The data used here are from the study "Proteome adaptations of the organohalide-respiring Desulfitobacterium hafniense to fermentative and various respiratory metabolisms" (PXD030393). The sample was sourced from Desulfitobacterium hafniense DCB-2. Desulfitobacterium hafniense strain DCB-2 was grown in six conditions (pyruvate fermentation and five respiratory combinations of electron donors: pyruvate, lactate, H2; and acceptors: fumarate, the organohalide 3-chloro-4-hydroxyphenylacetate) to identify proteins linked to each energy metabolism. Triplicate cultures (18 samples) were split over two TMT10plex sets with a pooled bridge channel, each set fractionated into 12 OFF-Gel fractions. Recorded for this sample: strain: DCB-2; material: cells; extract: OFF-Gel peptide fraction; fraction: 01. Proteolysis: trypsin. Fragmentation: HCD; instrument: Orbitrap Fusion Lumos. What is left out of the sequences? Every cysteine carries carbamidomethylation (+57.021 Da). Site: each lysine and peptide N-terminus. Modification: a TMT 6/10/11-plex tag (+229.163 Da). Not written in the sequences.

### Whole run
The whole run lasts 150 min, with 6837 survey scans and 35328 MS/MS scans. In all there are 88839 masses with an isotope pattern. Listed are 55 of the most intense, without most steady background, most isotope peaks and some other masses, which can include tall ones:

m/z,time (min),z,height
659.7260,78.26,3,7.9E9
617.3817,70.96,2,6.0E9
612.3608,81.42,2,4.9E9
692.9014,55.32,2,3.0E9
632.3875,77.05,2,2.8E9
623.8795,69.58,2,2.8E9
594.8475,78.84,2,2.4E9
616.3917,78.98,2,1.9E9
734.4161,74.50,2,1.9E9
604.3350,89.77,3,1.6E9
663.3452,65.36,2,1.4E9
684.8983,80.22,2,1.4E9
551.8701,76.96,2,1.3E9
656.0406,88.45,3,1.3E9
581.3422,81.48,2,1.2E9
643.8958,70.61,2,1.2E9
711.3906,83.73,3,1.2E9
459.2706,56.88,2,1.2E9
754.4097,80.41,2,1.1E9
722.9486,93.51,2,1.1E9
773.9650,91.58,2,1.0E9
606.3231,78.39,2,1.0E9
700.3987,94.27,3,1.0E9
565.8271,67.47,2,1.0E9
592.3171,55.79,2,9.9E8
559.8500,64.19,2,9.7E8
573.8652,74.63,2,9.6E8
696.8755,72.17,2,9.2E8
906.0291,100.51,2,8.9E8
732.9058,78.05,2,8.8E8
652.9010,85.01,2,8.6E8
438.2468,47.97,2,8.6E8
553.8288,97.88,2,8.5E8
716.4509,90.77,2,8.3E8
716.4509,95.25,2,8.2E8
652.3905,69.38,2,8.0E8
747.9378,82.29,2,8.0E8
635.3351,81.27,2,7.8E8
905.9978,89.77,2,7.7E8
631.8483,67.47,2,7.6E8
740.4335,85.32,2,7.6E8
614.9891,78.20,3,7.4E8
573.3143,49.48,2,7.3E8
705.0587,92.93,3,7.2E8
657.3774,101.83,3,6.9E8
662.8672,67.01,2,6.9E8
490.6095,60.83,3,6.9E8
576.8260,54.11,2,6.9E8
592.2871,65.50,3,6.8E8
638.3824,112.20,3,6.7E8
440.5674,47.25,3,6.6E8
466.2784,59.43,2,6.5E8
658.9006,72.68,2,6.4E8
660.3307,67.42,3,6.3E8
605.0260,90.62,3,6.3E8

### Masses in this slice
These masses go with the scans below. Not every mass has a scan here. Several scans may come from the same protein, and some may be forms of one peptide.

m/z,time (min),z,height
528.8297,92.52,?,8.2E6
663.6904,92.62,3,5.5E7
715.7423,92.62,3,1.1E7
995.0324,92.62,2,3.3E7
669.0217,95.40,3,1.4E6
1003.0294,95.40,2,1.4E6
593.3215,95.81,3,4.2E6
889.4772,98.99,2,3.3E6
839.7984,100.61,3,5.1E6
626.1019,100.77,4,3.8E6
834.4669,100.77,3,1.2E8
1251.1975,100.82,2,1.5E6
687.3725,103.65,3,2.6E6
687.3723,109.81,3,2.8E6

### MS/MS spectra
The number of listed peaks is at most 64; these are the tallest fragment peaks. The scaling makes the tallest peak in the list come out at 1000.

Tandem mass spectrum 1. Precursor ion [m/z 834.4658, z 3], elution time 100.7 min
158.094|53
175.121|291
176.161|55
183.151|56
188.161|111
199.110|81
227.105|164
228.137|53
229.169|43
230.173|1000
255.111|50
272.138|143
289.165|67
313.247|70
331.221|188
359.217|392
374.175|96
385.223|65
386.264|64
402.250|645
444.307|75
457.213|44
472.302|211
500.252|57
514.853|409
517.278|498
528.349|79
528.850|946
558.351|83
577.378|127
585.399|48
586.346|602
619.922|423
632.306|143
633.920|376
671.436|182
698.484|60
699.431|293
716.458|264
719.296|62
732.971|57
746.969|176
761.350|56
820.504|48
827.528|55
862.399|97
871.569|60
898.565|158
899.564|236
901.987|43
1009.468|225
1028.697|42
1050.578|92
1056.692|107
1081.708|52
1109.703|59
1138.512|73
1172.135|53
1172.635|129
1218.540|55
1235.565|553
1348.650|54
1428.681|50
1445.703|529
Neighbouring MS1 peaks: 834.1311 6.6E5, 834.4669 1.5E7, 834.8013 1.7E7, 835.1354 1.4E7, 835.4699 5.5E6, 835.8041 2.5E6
Annotated peaks: 175.121 -> y1+, 289.165 -> y2+, 402.250 -> y3+, 517.278 -> y4+, 632.306 -> y5+, 761.350 -> y6+, 862.399 -> y7+, 1009.468 -> y8+, 1138.512 -> y9+, 1235.565 -> y10+, 1348.650 -> y11+, 1445.703 -> y12+, 901.987 -> y13++, 359.217 -> b1+, 472.302 -> b2+, 586.346 -> b3+, 699.431 -> b4+, 1056.692 -> b5+, 528.850 -> b5++, 577.378 -> b6++, 633.920 -> b7++, 746.969 -> b9++, 820.504 -> b10++, 1050.578 -> b14++, 158.094 -> y1-NH3+, 272.138 -> y2-NH3+, 385.223 -> y3-NH3+, 500.252 -> y4-NH3+, 1218.540 -> y10-NH3+, 1428.681 -> y12-NH3+, 331.221 -> a1+, 444.307 -> a2+, 558.351 -> a3+, 671.436 -> a4+, 1028.697 -> a5+, 199.110 -> int PE-CO, 227.105 -> int PE, 228.137 -> int LN, 374.175 -> int PEF, 585.399 -> int NLK, 698.484 -> int LNLK, 719.296 -> int PEFTED, 230.173 -> tag ion
Top candidate: ELNLKPLPEFTEDDLNR
How sure: 99%
From: Trigger factor domain protein (Dhaf_0732, B8FW10)

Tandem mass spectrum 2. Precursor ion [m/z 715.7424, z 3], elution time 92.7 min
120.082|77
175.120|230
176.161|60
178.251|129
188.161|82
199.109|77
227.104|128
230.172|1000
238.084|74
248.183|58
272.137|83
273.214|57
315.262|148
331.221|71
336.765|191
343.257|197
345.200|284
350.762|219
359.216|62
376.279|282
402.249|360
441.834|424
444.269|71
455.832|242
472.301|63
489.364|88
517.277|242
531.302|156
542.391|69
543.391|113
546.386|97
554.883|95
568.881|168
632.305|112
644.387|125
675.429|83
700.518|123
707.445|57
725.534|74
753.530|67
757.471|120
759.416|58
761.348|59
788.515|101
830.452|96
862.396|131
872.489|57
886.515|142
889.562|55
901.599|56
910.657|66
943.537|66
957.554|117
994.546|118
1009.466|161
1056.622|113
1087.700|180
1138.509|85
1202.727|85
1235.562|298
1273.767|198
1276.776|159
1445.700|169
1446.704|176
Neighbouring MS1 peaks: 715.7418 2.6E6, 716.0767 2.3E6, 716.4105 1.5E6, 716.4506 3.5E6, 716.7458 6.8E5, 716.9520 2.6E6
Relative to scan 1, this peptide measures about 356.17 Da lighter. Recurring here: scan 1's y4+, y5+, y6+, y7+, y8+, y9+, y10+ and y12+. Shifted by that mass, divided by the ion's charge: scan 1's b4+ to 343.257 (b1+ here), b5+ to 700.518 (b2+ here), b5++ to 350.762 (b2++ here), b7++ to 455.832 (b4++ here), b9++ to 568.881 (b6++ here).
Annotated peaks: 175.120 -> y1+, 402.249 -> y3+, 517.277 -> y4+, 632.305 -> y5+, 761.348 -> y6+, 862.396 -> y7+, 1009.466 -> y8+, 1138.509 -> y9+, 1235.562 -> y10+, 1445.700 -> y12+, 343.257 -> b1+, 700.518 -> b2+, 350.762 -> b2++, 910.657 -> b4+, 455.832 -> b4++, 568.881 -> b6++, 872.489 -> b11++, 272.137 -> y2-NH3+, 315.262 -> a1+, 120.082 -> F immonium, 230.172 -> tag ion, 1446.704 -> y12+ isotope
Top candidate: LKPLPEFTEDDLNR
How sure: 99%
From: Trigger factor domain protein (Dhaf_0732, B8FW10)

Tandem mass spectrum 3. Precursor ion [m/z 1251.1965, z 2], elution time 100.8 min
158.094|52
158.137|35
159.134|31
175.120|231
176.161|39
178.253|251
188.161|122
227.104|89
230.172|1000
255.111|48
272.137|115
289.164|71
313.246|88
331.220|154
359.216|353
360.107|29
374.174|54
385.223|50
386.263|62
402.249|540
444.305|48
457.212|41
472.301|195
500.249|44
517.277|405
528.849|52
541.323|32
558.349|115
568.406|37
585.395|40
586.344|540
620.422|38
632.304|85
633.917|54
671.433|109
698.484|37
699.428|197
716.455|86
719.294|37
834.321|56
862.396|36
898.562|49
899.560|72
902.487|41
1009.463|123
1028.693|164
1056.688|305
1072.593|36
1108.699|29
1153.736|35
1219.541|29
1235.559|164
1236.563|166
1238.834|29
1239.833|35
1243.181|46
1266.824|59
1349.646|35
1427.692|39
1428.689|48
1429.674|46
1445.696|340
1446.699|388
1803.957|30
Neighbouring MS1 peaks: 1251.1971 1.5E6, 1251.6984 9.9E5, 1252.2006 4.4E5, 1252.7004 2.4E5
Same neutral mass as scan 1, in a different charge state and at about the same time. Recurring here: scan 1's y2+, y3+, y4+, y5+, y7+, y8+, y10+ and y12+.
Annotated peaks: 175.120 -> y1+, 289.164 -> y2+, 402.249 -> y3+, 517.277 -> y4+, 632.304 -> y5+, 862.396 -> y7+, 1009.463 -> y8+, 1235.559 -> y10+, 1445.696 -> y12+, 359.216 -> b1+, 472.301 -> b2+, 586.344 -> b3+, 699.428 -> b4+, 1056.688 -> b5+, 1153.736 -> b6+, 1266.824 -> b7+, 158.094 -> y1-NH3+, 272.137 -> y2-NH3+, 385.223 -> y3-NH3+, 500.249 -> y4-NH3+, 1427.692 -> y12-H2O+, 331.220 -> a1+, 444.305 -> a2+, 558.349 -> a3+, 671.433 -> a4+, 1028.693 -> a5+, 1238.834 -> a7+, 227.104 -> int PE, 360.107 -> int EDD, 374.174 -> int PEF, 568.406 -> int LKP, 585.395 -> int NLK, 698.484 -> int LNLK, 719.294 -> int PEFTED, 230.172 -> tag ion, 1236.563 -> y10+ isotope, 1239.833 -> a7+ isotope, 1428.689 -> y12-H2O+ isotope, 1446.699 -> y12+ isotope
Top candidate: ELNLKPLPEFTEDDLNR
How sure: 99%
From: Trigger factor domain protein (Dhaf_0732, B8FW10)

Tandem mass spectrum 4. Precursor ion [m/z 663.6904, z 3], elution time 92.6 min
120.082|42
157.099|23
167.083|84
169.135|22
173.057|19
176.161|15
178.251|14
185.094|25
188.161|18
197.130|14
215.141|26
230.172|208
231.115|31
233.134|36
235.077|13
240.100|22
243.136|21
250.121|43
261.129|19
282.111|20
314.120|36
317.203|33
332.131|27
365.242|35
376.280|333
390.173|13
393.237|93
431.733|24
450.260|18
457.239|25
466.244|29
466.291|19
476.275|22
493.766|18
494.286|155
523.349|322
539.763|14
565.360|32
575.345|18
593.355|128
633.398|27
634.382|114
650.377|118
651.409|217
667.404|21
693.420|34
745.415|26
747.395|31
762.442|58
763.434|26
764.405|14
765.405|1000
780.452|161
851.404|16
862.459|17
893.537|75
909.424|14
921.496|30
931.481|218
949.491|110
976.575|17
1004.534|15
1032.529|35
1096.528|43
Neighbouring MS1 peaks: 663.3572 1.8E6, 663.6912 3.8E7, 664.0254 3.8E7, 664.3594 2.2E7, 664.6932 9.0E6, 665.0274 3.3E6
Annotated peaks: 376.280 -> y1+, 523.349 -> y2+, 651.409 -> y3+, 780.452 -> y4+, 893.537 -> y5+, 466.244 -> y10+++, 393.237 -> b1+, 494.286 -> b2+, 593.355 -> b3+, 650.377 -> b4+, 765.405 -> b5+, 862.459 -> b6+, 949.491 -> b7+, 1096.528 -> b8+, 633.398 -> y3-H2O+, 634.382 -> y3-NH3+, 762.442 -> y4-H2O+, 763.434 -> y4-NH3+, 976.575 -> y6-CH4SO+, 476.275 -> b2-H2O+, 575.345 -> b3-H2O+, 747.395 -> b5-H2O+, 931.481 -> b7-H2O+, 1032.529 -> b8-CH4SO+, 365.242 -> a1+, 466.291 -> a2+, 565.360 -> a3+, 921.496 -> a7+, 157.099 -> int VG, 167.083 -> int PS-H2O, 173.057 -> int GD, 185.094 -> int PS, 215.141 -> int LE-CO, 233.134 -> int M(+15.99)L-CO, 235.077 -> int SM(+15.99), 243.136 -> int LE, 261.129 -> int M(+15.99)L, 314.120 -> int PSM(+15.99)-H2O, 332.131 -> int PSM(+15.99), 390.173 -> int M(+15.99)LE, 120.082 -> F immonium, 230.172 -> tag ion
Top candidate: YTVGDPSM(+15.99)LEQFK
How sure: 99%
From: Trigger factor domain protein (Dhaf_0732, B8FW10)

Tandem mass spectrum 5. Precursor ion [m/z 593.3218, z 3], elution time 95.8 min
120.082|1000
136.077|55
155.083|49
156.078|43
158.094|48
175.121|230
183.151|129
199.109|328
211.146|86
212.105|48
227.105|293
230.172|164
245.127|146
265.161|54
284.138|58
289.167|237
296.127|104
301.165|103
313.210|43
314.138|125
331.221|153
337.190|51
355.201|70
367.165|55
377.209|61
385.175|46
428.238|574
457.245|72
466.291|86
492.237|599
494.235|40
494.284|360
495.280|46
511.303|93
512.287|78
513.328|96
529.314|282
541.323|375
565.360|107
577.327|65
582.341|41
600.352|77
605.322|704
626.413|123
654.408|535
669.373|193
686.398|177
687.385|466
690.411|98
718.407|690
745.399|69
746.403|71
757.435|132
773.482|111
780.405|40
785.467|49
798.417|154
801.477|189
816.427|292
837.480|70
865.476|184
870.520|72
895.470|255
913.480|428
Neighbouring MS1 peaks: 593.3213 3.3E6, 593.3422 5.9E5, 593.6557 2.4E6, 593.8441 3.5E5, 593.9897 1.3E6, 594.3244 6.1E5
Annotated peaks: 175.121 -> y1+, 529.314 -> y4+, 265.161 -> y4++, 600.352 -> y5+, 687.385 -> y6+, 816.427 -> y7+, 913.480 -> y8+, 457.245 -> y8++, 377.209 -> b1+, 492.237 -> b2+, 605.322 -> b3+, 718.407 -> b4+, 865.476 -> b5+, 158.094 -> y1-NH3+, 511.303 -> y4-H2O+, 512.287 -> y4-NH3+, 669.373 -> y6-H2O+, 798.417 -> y7-H2O+, 895.470 -> y8-H2O+, 428.238 -> b2-CH4SO+, 541.323 -> b3-CH4SO+, 654.408 -> b4-CH4SO+, 801.477 -> b5-CH4SO+, 577.327 -> a3+, 690.411 -> a4+, 837.480 -> a5+, 199.109 -> int PE-CO, 227.105 -> int PE, 296.127 -> int PES-H2O, 314.138 -> int PES, 355.201 -> int P(+15.99)LQ, 385.175 -> int PESA, 120.082 -> F immonium, 230.172 -> tag ion
Top candidate: M(+15.99)DILFPESAP(+15.99)LQR
How sure: 70%
From: Trigger factor domain protein (Dhaf_0732, B8FW10), if the peptide is right

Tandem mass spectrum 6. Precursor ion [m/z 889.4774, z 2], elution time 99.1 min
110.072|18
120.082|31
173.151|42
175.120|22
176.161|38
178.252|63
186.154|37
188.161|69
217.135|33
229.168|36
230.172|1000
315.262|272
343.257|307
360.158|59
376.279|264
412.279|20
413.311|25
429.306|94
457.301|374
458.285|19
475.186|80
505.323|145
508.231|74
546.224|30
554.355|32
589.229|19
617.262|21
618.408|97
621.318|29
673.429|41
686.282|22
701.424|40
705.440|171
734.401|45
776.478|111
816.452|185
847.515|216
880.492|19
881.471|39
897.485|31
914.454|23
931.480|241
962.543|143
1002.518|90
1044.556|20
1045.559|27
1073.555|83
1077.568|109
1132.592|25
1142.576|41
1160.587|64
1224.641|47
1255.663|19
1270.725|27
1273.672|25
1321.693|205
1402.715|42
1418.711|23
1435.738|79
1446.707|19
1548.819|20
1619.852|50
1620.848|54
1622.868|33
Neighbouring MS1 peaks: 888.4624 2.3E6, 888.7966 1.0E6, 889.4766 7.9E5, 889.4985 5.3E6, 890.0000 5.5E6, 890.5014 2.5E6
Annotated peaks: 175.120 -> y1+, 897.485 -> y8+, 1044.556 -> y9+, 1270.725 -> y11+, 508.231 -> b2+, 621.318 -> b3+, 734.401 -> b4+, 881.471 -> b5+, 120.082 -> F immonium, 230.172 -> tag ion, 1045.559 -> y9+ isotope
Top candidate: M(+31.99)DILFPESAPLQR
How sure: 40%
From: Trigger factor domain protein (Dhaf_0732, B8FW10), if the peptide is right

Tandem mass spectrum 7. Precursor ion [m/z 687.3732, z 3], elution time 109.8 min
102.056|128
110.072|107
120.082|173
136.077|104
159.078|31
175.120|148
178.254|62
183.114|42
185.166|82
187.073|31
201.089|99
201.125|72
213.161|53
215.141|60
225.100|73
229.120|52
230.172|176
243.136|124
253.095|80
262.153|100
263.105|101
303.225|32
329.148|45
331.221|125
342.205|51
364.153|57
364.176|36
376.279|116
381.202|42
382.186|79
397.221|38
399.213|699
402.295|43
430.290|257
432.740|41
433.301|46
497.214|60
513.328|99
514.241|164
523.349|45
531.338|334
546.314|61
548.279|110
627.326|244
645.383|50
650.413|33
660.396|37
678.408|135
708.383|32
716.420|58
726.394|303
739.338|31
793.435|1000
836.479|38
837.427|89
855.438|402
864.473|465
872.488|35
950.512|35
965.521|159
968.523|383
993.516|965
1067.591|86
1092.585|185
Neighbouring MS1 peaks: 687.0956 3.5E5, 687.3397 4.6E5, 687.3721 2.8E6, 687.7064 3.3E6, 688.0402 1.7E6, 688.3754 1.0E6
Annotated peaks: 175.120 -> y1+, 262.153 -> y2+, 399.213 -> y3+, 514.241 -> y4+, 627.326 -> y5+, 726.394 -> y6+, 855.438 -> y7+, 968.523 -> y8+, 1067.591 -> y9+, 331.221 -> b1+, 430.290 -> b2+, 531.338 -> b3+, 678.408 -> b4+, 793.435 -> b5+, 864.473 -> b6+, 993.516 -> b7+, 1092.585 -> b8+, 381.202 -> y3-H2O+, 382.186 -> y3-NH3+, 497.214 -> y4-NH3+, 708.383 -> y6-H2O+, 837.427 -> y7-H2O+, 950.512 -> y8-H2O+, 513.328 -> b3-H2O+, 660.396 -> b4-H2O+, 303.225 -> a1+, 402.295 -> a2+, 650.413 -> a4+, 836.479 -> a6+, 965.521 -> a7+, 159.078 -> int DA-CO, 183.114 -> int VT-H2O, 185.166 -> int VL-CO, 187.073 -> int DA, 201.089 -> int AE, 201.125 -> int VT, 213.161 -> int VL, 215.141 -> int LE-CO, 225.100 -> int HS, 229.120 -> int EV, 243.136 -> int LE, 253.095 -> int N(+0.98)H, 263.105 -> int FD, 342.205 -> int EVL, 364.153 -> int TFD, 102.056 -> E immonium, 110.072 -> H immonium, 120.082 -> F immonium, 230.172 -> tag ion
Top candidate: TVTFDAEVLEVIN(+0.98)HSR
How sure: 99%
From: Trigger factor domain protein (Dhaf_0732, B8FW10)

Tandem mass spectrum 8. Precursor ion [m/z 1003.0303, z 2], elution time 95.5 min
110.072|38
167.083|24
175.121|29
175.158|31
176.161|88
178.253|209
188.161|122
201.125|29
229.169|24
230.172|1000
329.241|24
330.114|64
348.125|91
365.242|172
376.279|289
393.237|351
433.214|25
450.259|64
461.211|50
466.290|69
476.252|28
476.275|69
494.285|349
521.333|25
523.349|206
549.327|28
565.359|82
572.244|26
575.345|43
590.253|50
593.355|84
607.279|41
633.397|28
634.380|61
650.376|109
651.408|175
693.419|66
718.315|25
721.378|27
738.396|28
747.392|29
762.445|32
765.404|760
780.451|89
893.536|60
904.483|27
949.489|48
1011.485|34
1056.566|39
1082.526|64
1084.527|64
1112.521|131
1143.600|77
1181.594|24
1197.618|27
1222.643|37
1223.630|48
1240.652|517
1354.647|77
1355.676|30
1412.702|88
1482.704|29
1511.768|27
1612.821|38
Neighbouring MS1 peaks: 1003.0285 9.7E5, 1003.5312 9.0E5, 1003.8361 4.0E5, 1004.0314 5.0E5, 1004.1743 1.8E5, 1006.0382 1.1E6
Compared with scan 4, this peptide measures about 16.00 Da heavier. The peaks in common include scan 4's b4+, b5+, b7+, y1+, y2+, y3+, y4+ and y5+. Moved by the same mass: scan 4's b8+ to 1112.521.
Annotated peaks: 376.279 -> y1+, 523.349 -> y2+, 651.408 -> y3+, 780.451 -> y4+, 893.536 -> y5+, 1056.566 -> y6+, 1143.600 -> y7+, 1240.652 -> y8+, 1355.676 -> y9+, 1412.702 -> y10+, 1511.768 -> y11+, 1612.821 -> y12+, 393.237 -> b1+, 494.285 -> b2+, 593.355 -> b3+, 650.376 -> b4+, 765.404 -> b5+, 949.489 -> b7+, 1112.521 -> b8+, 1354.647 -> b10+, 1482.704 -> b11+, 633.397 -> y3-H2O+, 634.380 -> y3-NH3+, 762.445 -> y4-H2O+, 1222.643 -> y8-H2O+, 1223.630 -> y8-NH3+, 476.275 -> b2-H2O+, 575.345 -> b3-H2O+, 747.392 -> b5-H2O+, 365.242 -> a1+, 466.290 -> a2+, 565.359 -> a3+, 1084.527 -> a8+, 201.125 -> int TV, 330.114 -> int PSM(+31.99)-H2O, 348.125 -> int PSM(+31.99), 461.211 -> int PSM(+31.99)L, 590.253 -> int PSM(+31.99)LE, 718.315 -> int PSM(+31.99)LEQ, 230.172 -> tag ion
Top candidate: YTVGDPSM(+31.99)LEQFK
How sure: 90%
From: Trigger factor domain protein (Dhaf_0732, B8FW10)

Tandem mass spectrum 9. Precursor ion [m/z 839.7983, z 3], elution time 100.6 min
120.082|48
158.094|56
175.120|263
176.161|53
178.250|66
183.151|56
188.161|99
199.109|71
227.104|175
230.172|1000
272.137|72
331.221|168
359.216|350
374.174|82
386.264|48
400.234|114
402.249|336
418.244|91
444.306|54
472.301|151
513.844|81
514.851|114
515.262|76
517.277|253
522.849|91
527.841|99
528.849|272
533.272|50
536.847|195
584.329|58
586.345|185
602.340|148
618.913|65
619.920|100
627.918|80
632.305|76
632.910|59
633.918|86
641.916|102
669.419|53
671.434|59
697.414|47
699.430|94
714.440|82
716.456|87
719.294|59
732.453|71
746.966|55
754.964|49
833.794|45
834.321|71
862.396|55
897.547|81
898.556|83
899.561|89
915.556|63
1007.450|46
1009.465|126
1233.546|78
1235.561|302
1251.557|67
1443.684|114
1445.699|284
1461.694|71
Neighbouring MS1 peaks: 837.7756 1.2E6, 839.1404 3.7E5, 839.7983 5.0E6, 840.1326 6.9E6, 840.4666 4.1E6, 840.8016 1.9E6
Annotated peaks: 175.120 -> y1+, 402.249 -> y3+, 517.277 -> y4+, 632.305 -> y5+, 862.396 -> y7+, 1009.465 -> y8+, 1251.557 -> y10+, 1461.694 -> y12+, 359.216 -> b1+, 472.301 -> b2+, 586.345 -> b3+, 699.430 -> b4+, 528.849 -> b5++, 633.918 -> b7++, 754.964 -> b9++, 158.094 -> y1-NH3+, 272.137 -> y2-NH3+, 1233.546 -> y10-H2O+, 1443.684 -> y12-H2O+, 331.221 -> a1+, 444.306 -> a2+, 671.434 -> a4+, 833.794 -> precursor-H2O+++, 120.082 -> F immonium, 230.172 -> tag ion
Top candidate: ELNLKPLP(+15.99)EFTEDDLNR
How sure: 40%
Other possibilities: ELNLKP(+15.99)LPEFTEDDLNR, 35%
The peaks do not settle the modification site.
From: Trigger factor domain protein (Dhaf_0732, B8FW10), if the peptide is right

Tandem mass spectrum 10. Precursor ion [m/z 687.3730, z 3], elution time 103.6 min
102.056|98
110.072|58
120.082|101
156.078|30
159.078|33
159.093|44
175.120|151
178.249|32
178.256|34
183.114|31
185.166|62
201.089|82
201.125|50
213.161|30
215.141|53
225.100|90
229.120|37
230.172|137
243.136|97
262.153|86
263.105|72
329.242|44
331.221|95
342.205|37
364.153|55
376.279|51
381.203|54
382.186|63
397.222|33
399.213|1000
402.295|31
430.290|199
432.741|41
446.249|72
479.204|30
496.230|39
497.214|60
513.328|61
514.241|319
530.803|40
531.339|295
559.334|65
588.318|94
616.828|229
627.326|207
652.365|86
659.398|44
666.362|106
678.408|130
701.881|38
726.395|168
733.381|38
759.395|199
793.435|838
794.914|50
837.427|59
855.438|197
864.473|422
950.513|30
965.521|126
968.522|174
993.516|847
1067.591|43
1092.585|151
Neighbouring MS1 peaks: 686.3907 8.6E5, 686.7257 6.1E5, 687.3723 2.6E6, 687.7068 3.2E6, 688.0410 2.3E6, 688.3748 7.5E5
The same precursor as scan 7, but 6 min earlier. Recurring here: that scan's y2+, y3+, y4+, y5+, y6+, y7+, y8+ and y9+.
Annotated peaks: 175.120 -> y1+, 262.153 -> y2+, 399.213 -> y3+, 514.241 -> y4+, 627.326 -> y5+, 726.395 -> y6+, 855.438 -> y7+, 968.522 -> y8+, 1067.591 -> y9+, 331.221 -> b1+, 430.290 -> b2+, 531.339 -> b3+, 678.408 -> b4+, 793.435 -> b5+, 864.473 -> b6+, 993.516 -> b7+, 1092.585 -> b8+, 381.203 -> y3-H2O+, 382.186 -> y3-NH3+, 496.230 -> y4-H2O+, 497.214 -> y4-NH3+, 837.427 -> y7-H2O+, 950.513 -> y8-H2O+, 513.328 -> b3-H2O+, 402.295 -> a2+, 965.521 -> a7+, 183.114 -> int VT-H2O, 185.166 -> int VL-CO, 201.089 -> int AE, 201.125 -> int VT, 213.161 -> int VL, 215.141 -> int LE-CO, 225.100 -> int HS, 229.120 -> int EV, 243.136 -> int LE, 263.105 -> int FD, 342.205 -> int EVL, 364.153 -> int TFD, 102.056 -> E immonium, 110.072 -> H immonium, 120.082 -> F immonium, 230.172 -> tag ion
Top candidate: TVTFDAEVLEVIN(+0.98)HSR
How sure: 99%
From: Trigger factor domain protein (Dhaf_0732, B8FW10)

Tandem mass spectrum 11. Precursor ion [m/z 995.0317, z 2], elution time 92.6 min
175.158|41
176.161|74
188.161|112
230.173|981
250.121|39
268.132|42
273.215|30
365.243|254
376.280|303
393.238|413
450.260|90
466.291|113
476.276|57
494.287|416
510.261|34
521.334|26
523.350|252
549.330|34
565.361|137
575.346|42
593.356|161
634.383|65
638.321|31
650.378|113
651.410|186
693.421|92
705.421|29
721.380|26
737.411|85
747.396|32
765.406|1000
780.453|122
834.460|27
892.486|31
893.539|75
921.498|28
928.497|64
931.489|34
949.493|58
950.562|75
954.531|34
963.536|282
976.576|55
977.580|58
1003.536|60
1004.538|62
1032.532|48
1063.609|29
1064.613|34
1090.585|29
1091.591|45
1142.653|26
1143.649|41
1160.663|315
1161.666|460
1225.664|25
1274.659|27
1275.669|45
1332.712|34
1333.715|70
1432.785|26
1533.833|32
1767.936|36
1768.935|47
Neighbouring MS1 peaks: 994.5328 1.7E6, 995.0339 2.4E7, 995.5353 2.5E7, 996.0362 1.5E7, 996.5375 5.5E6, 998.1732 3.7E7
Same neutral mass as scan 4, in a different charge state and at about the same time. Recurring here: that scan's b4+, b5+, b7+, y1+, y2+, y3+, y4+ and y5+.
Annotated peaks: 376.280 -> y1+, 523.350 -> y2+, 651.410 -> y3+, 780.453 -> y4+, 893.539 -> y5+, 393.238 -> b1+, 494.287 -> b2+, 593.356 -> b3+, 650.378 -> b4+, 765.406 -> b5+, 949.493 -> b7+, 634.383 -> y3-NH3+, 976.576 -> y6-CH4SO+, 1063.609 -> y7-CH4SO+, 1160.663 -> y8-CH4SO+, 1332.712 -> y10-CH4SO+, 476.276 -> b2-H2O+, 575.346 -> b3-H2O+, 747.396 -> b5-H2O+, 931.489 -> b7-H2O+, 1032.532 -> b8-CH4SO+, 1274.659 -> b10-CH4SO+, 365.243 -> a1+, 466.291 -> a2+, 565.361 -> a3+, 737.411 -> a5+, 921.498 -> a7+, 230.173 -> tag ion, 977.580 -> y6-CH4SO+ isotope, 1064.613 -> y7-CH4SO+ isotope
Top candidate: YTVGDPSM(+15.99)LEQFK
How sure: 99%
From: Trigger factor domain protein (Dhaf_0732, B8FW10)

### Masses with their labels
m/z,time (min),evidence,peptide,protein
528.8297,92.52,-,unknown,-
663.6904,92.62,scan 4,YTVGDPSM(+15.99)LEQFK,Trigger factor domain protein (B8FW10)
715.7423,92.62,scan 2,LKPLPEFTEDDLNR,Trigger factor domain protein (B8FW10)
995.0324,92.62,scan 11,YTVGDPSM(+15.99)LEQFK,Trigger factor domain protein (B8FW10)
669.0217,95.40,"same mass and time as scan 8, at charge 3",YTVGDPSM(+31.99)LEQFK,Trigger factor domain protein (B8FW10)
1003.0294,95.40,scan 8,YTVGDPSM(+31.99)LEQFK,Trigger factor domain protein (B8FW10)
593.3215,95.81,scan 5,M(+15.99)DILFPESAP(+15.99)LQR (uncertain),"Trigger factor domain protein (B8FW10), if the peptide is right"
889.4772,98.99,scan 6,M(+31.99)DILFPESAPLQR (only a guess),"Trigger factor domain protein (B8FW10), if the peptide is right"
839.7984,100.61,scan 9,ELNLKPLP(+15.99)EFTEDDLNR (only a guess),"Trigger factor domain protein (B8FW10), if the peptide is right"
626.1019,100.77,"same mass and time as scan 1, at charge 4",ELNLKPLPEFTEDDLNR,Trigger factor domain protein (B8FW10)
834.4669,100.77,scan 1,ELNLKPLPEFTEDDLNR,Trigger factor domain protein (B8FW10)
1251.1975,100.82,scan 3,ELNLKPLPEFTEDDLNR,Trigger factor domain protein (B8FW10)
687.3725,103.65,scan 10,TVTFDAEVLEVIN(+0.98)HSR,Trigger factor domain protein (B8FW10)
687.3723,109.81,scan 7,TVTFDAEVLEVIN(+0.98)HSR,Trigger factor domain protein (B8FW10)

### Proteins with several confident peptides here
- Scans 1, 2, 3, 4, 7, 8, 10 and 11: 4 peptides of Trigger factor domain protein (Dhaf_0732, B8FW10). These scans cover residues 11-27, 76-88 and 118-133 of its 311 residues. Scans 5, 6 and 9 may belong here too.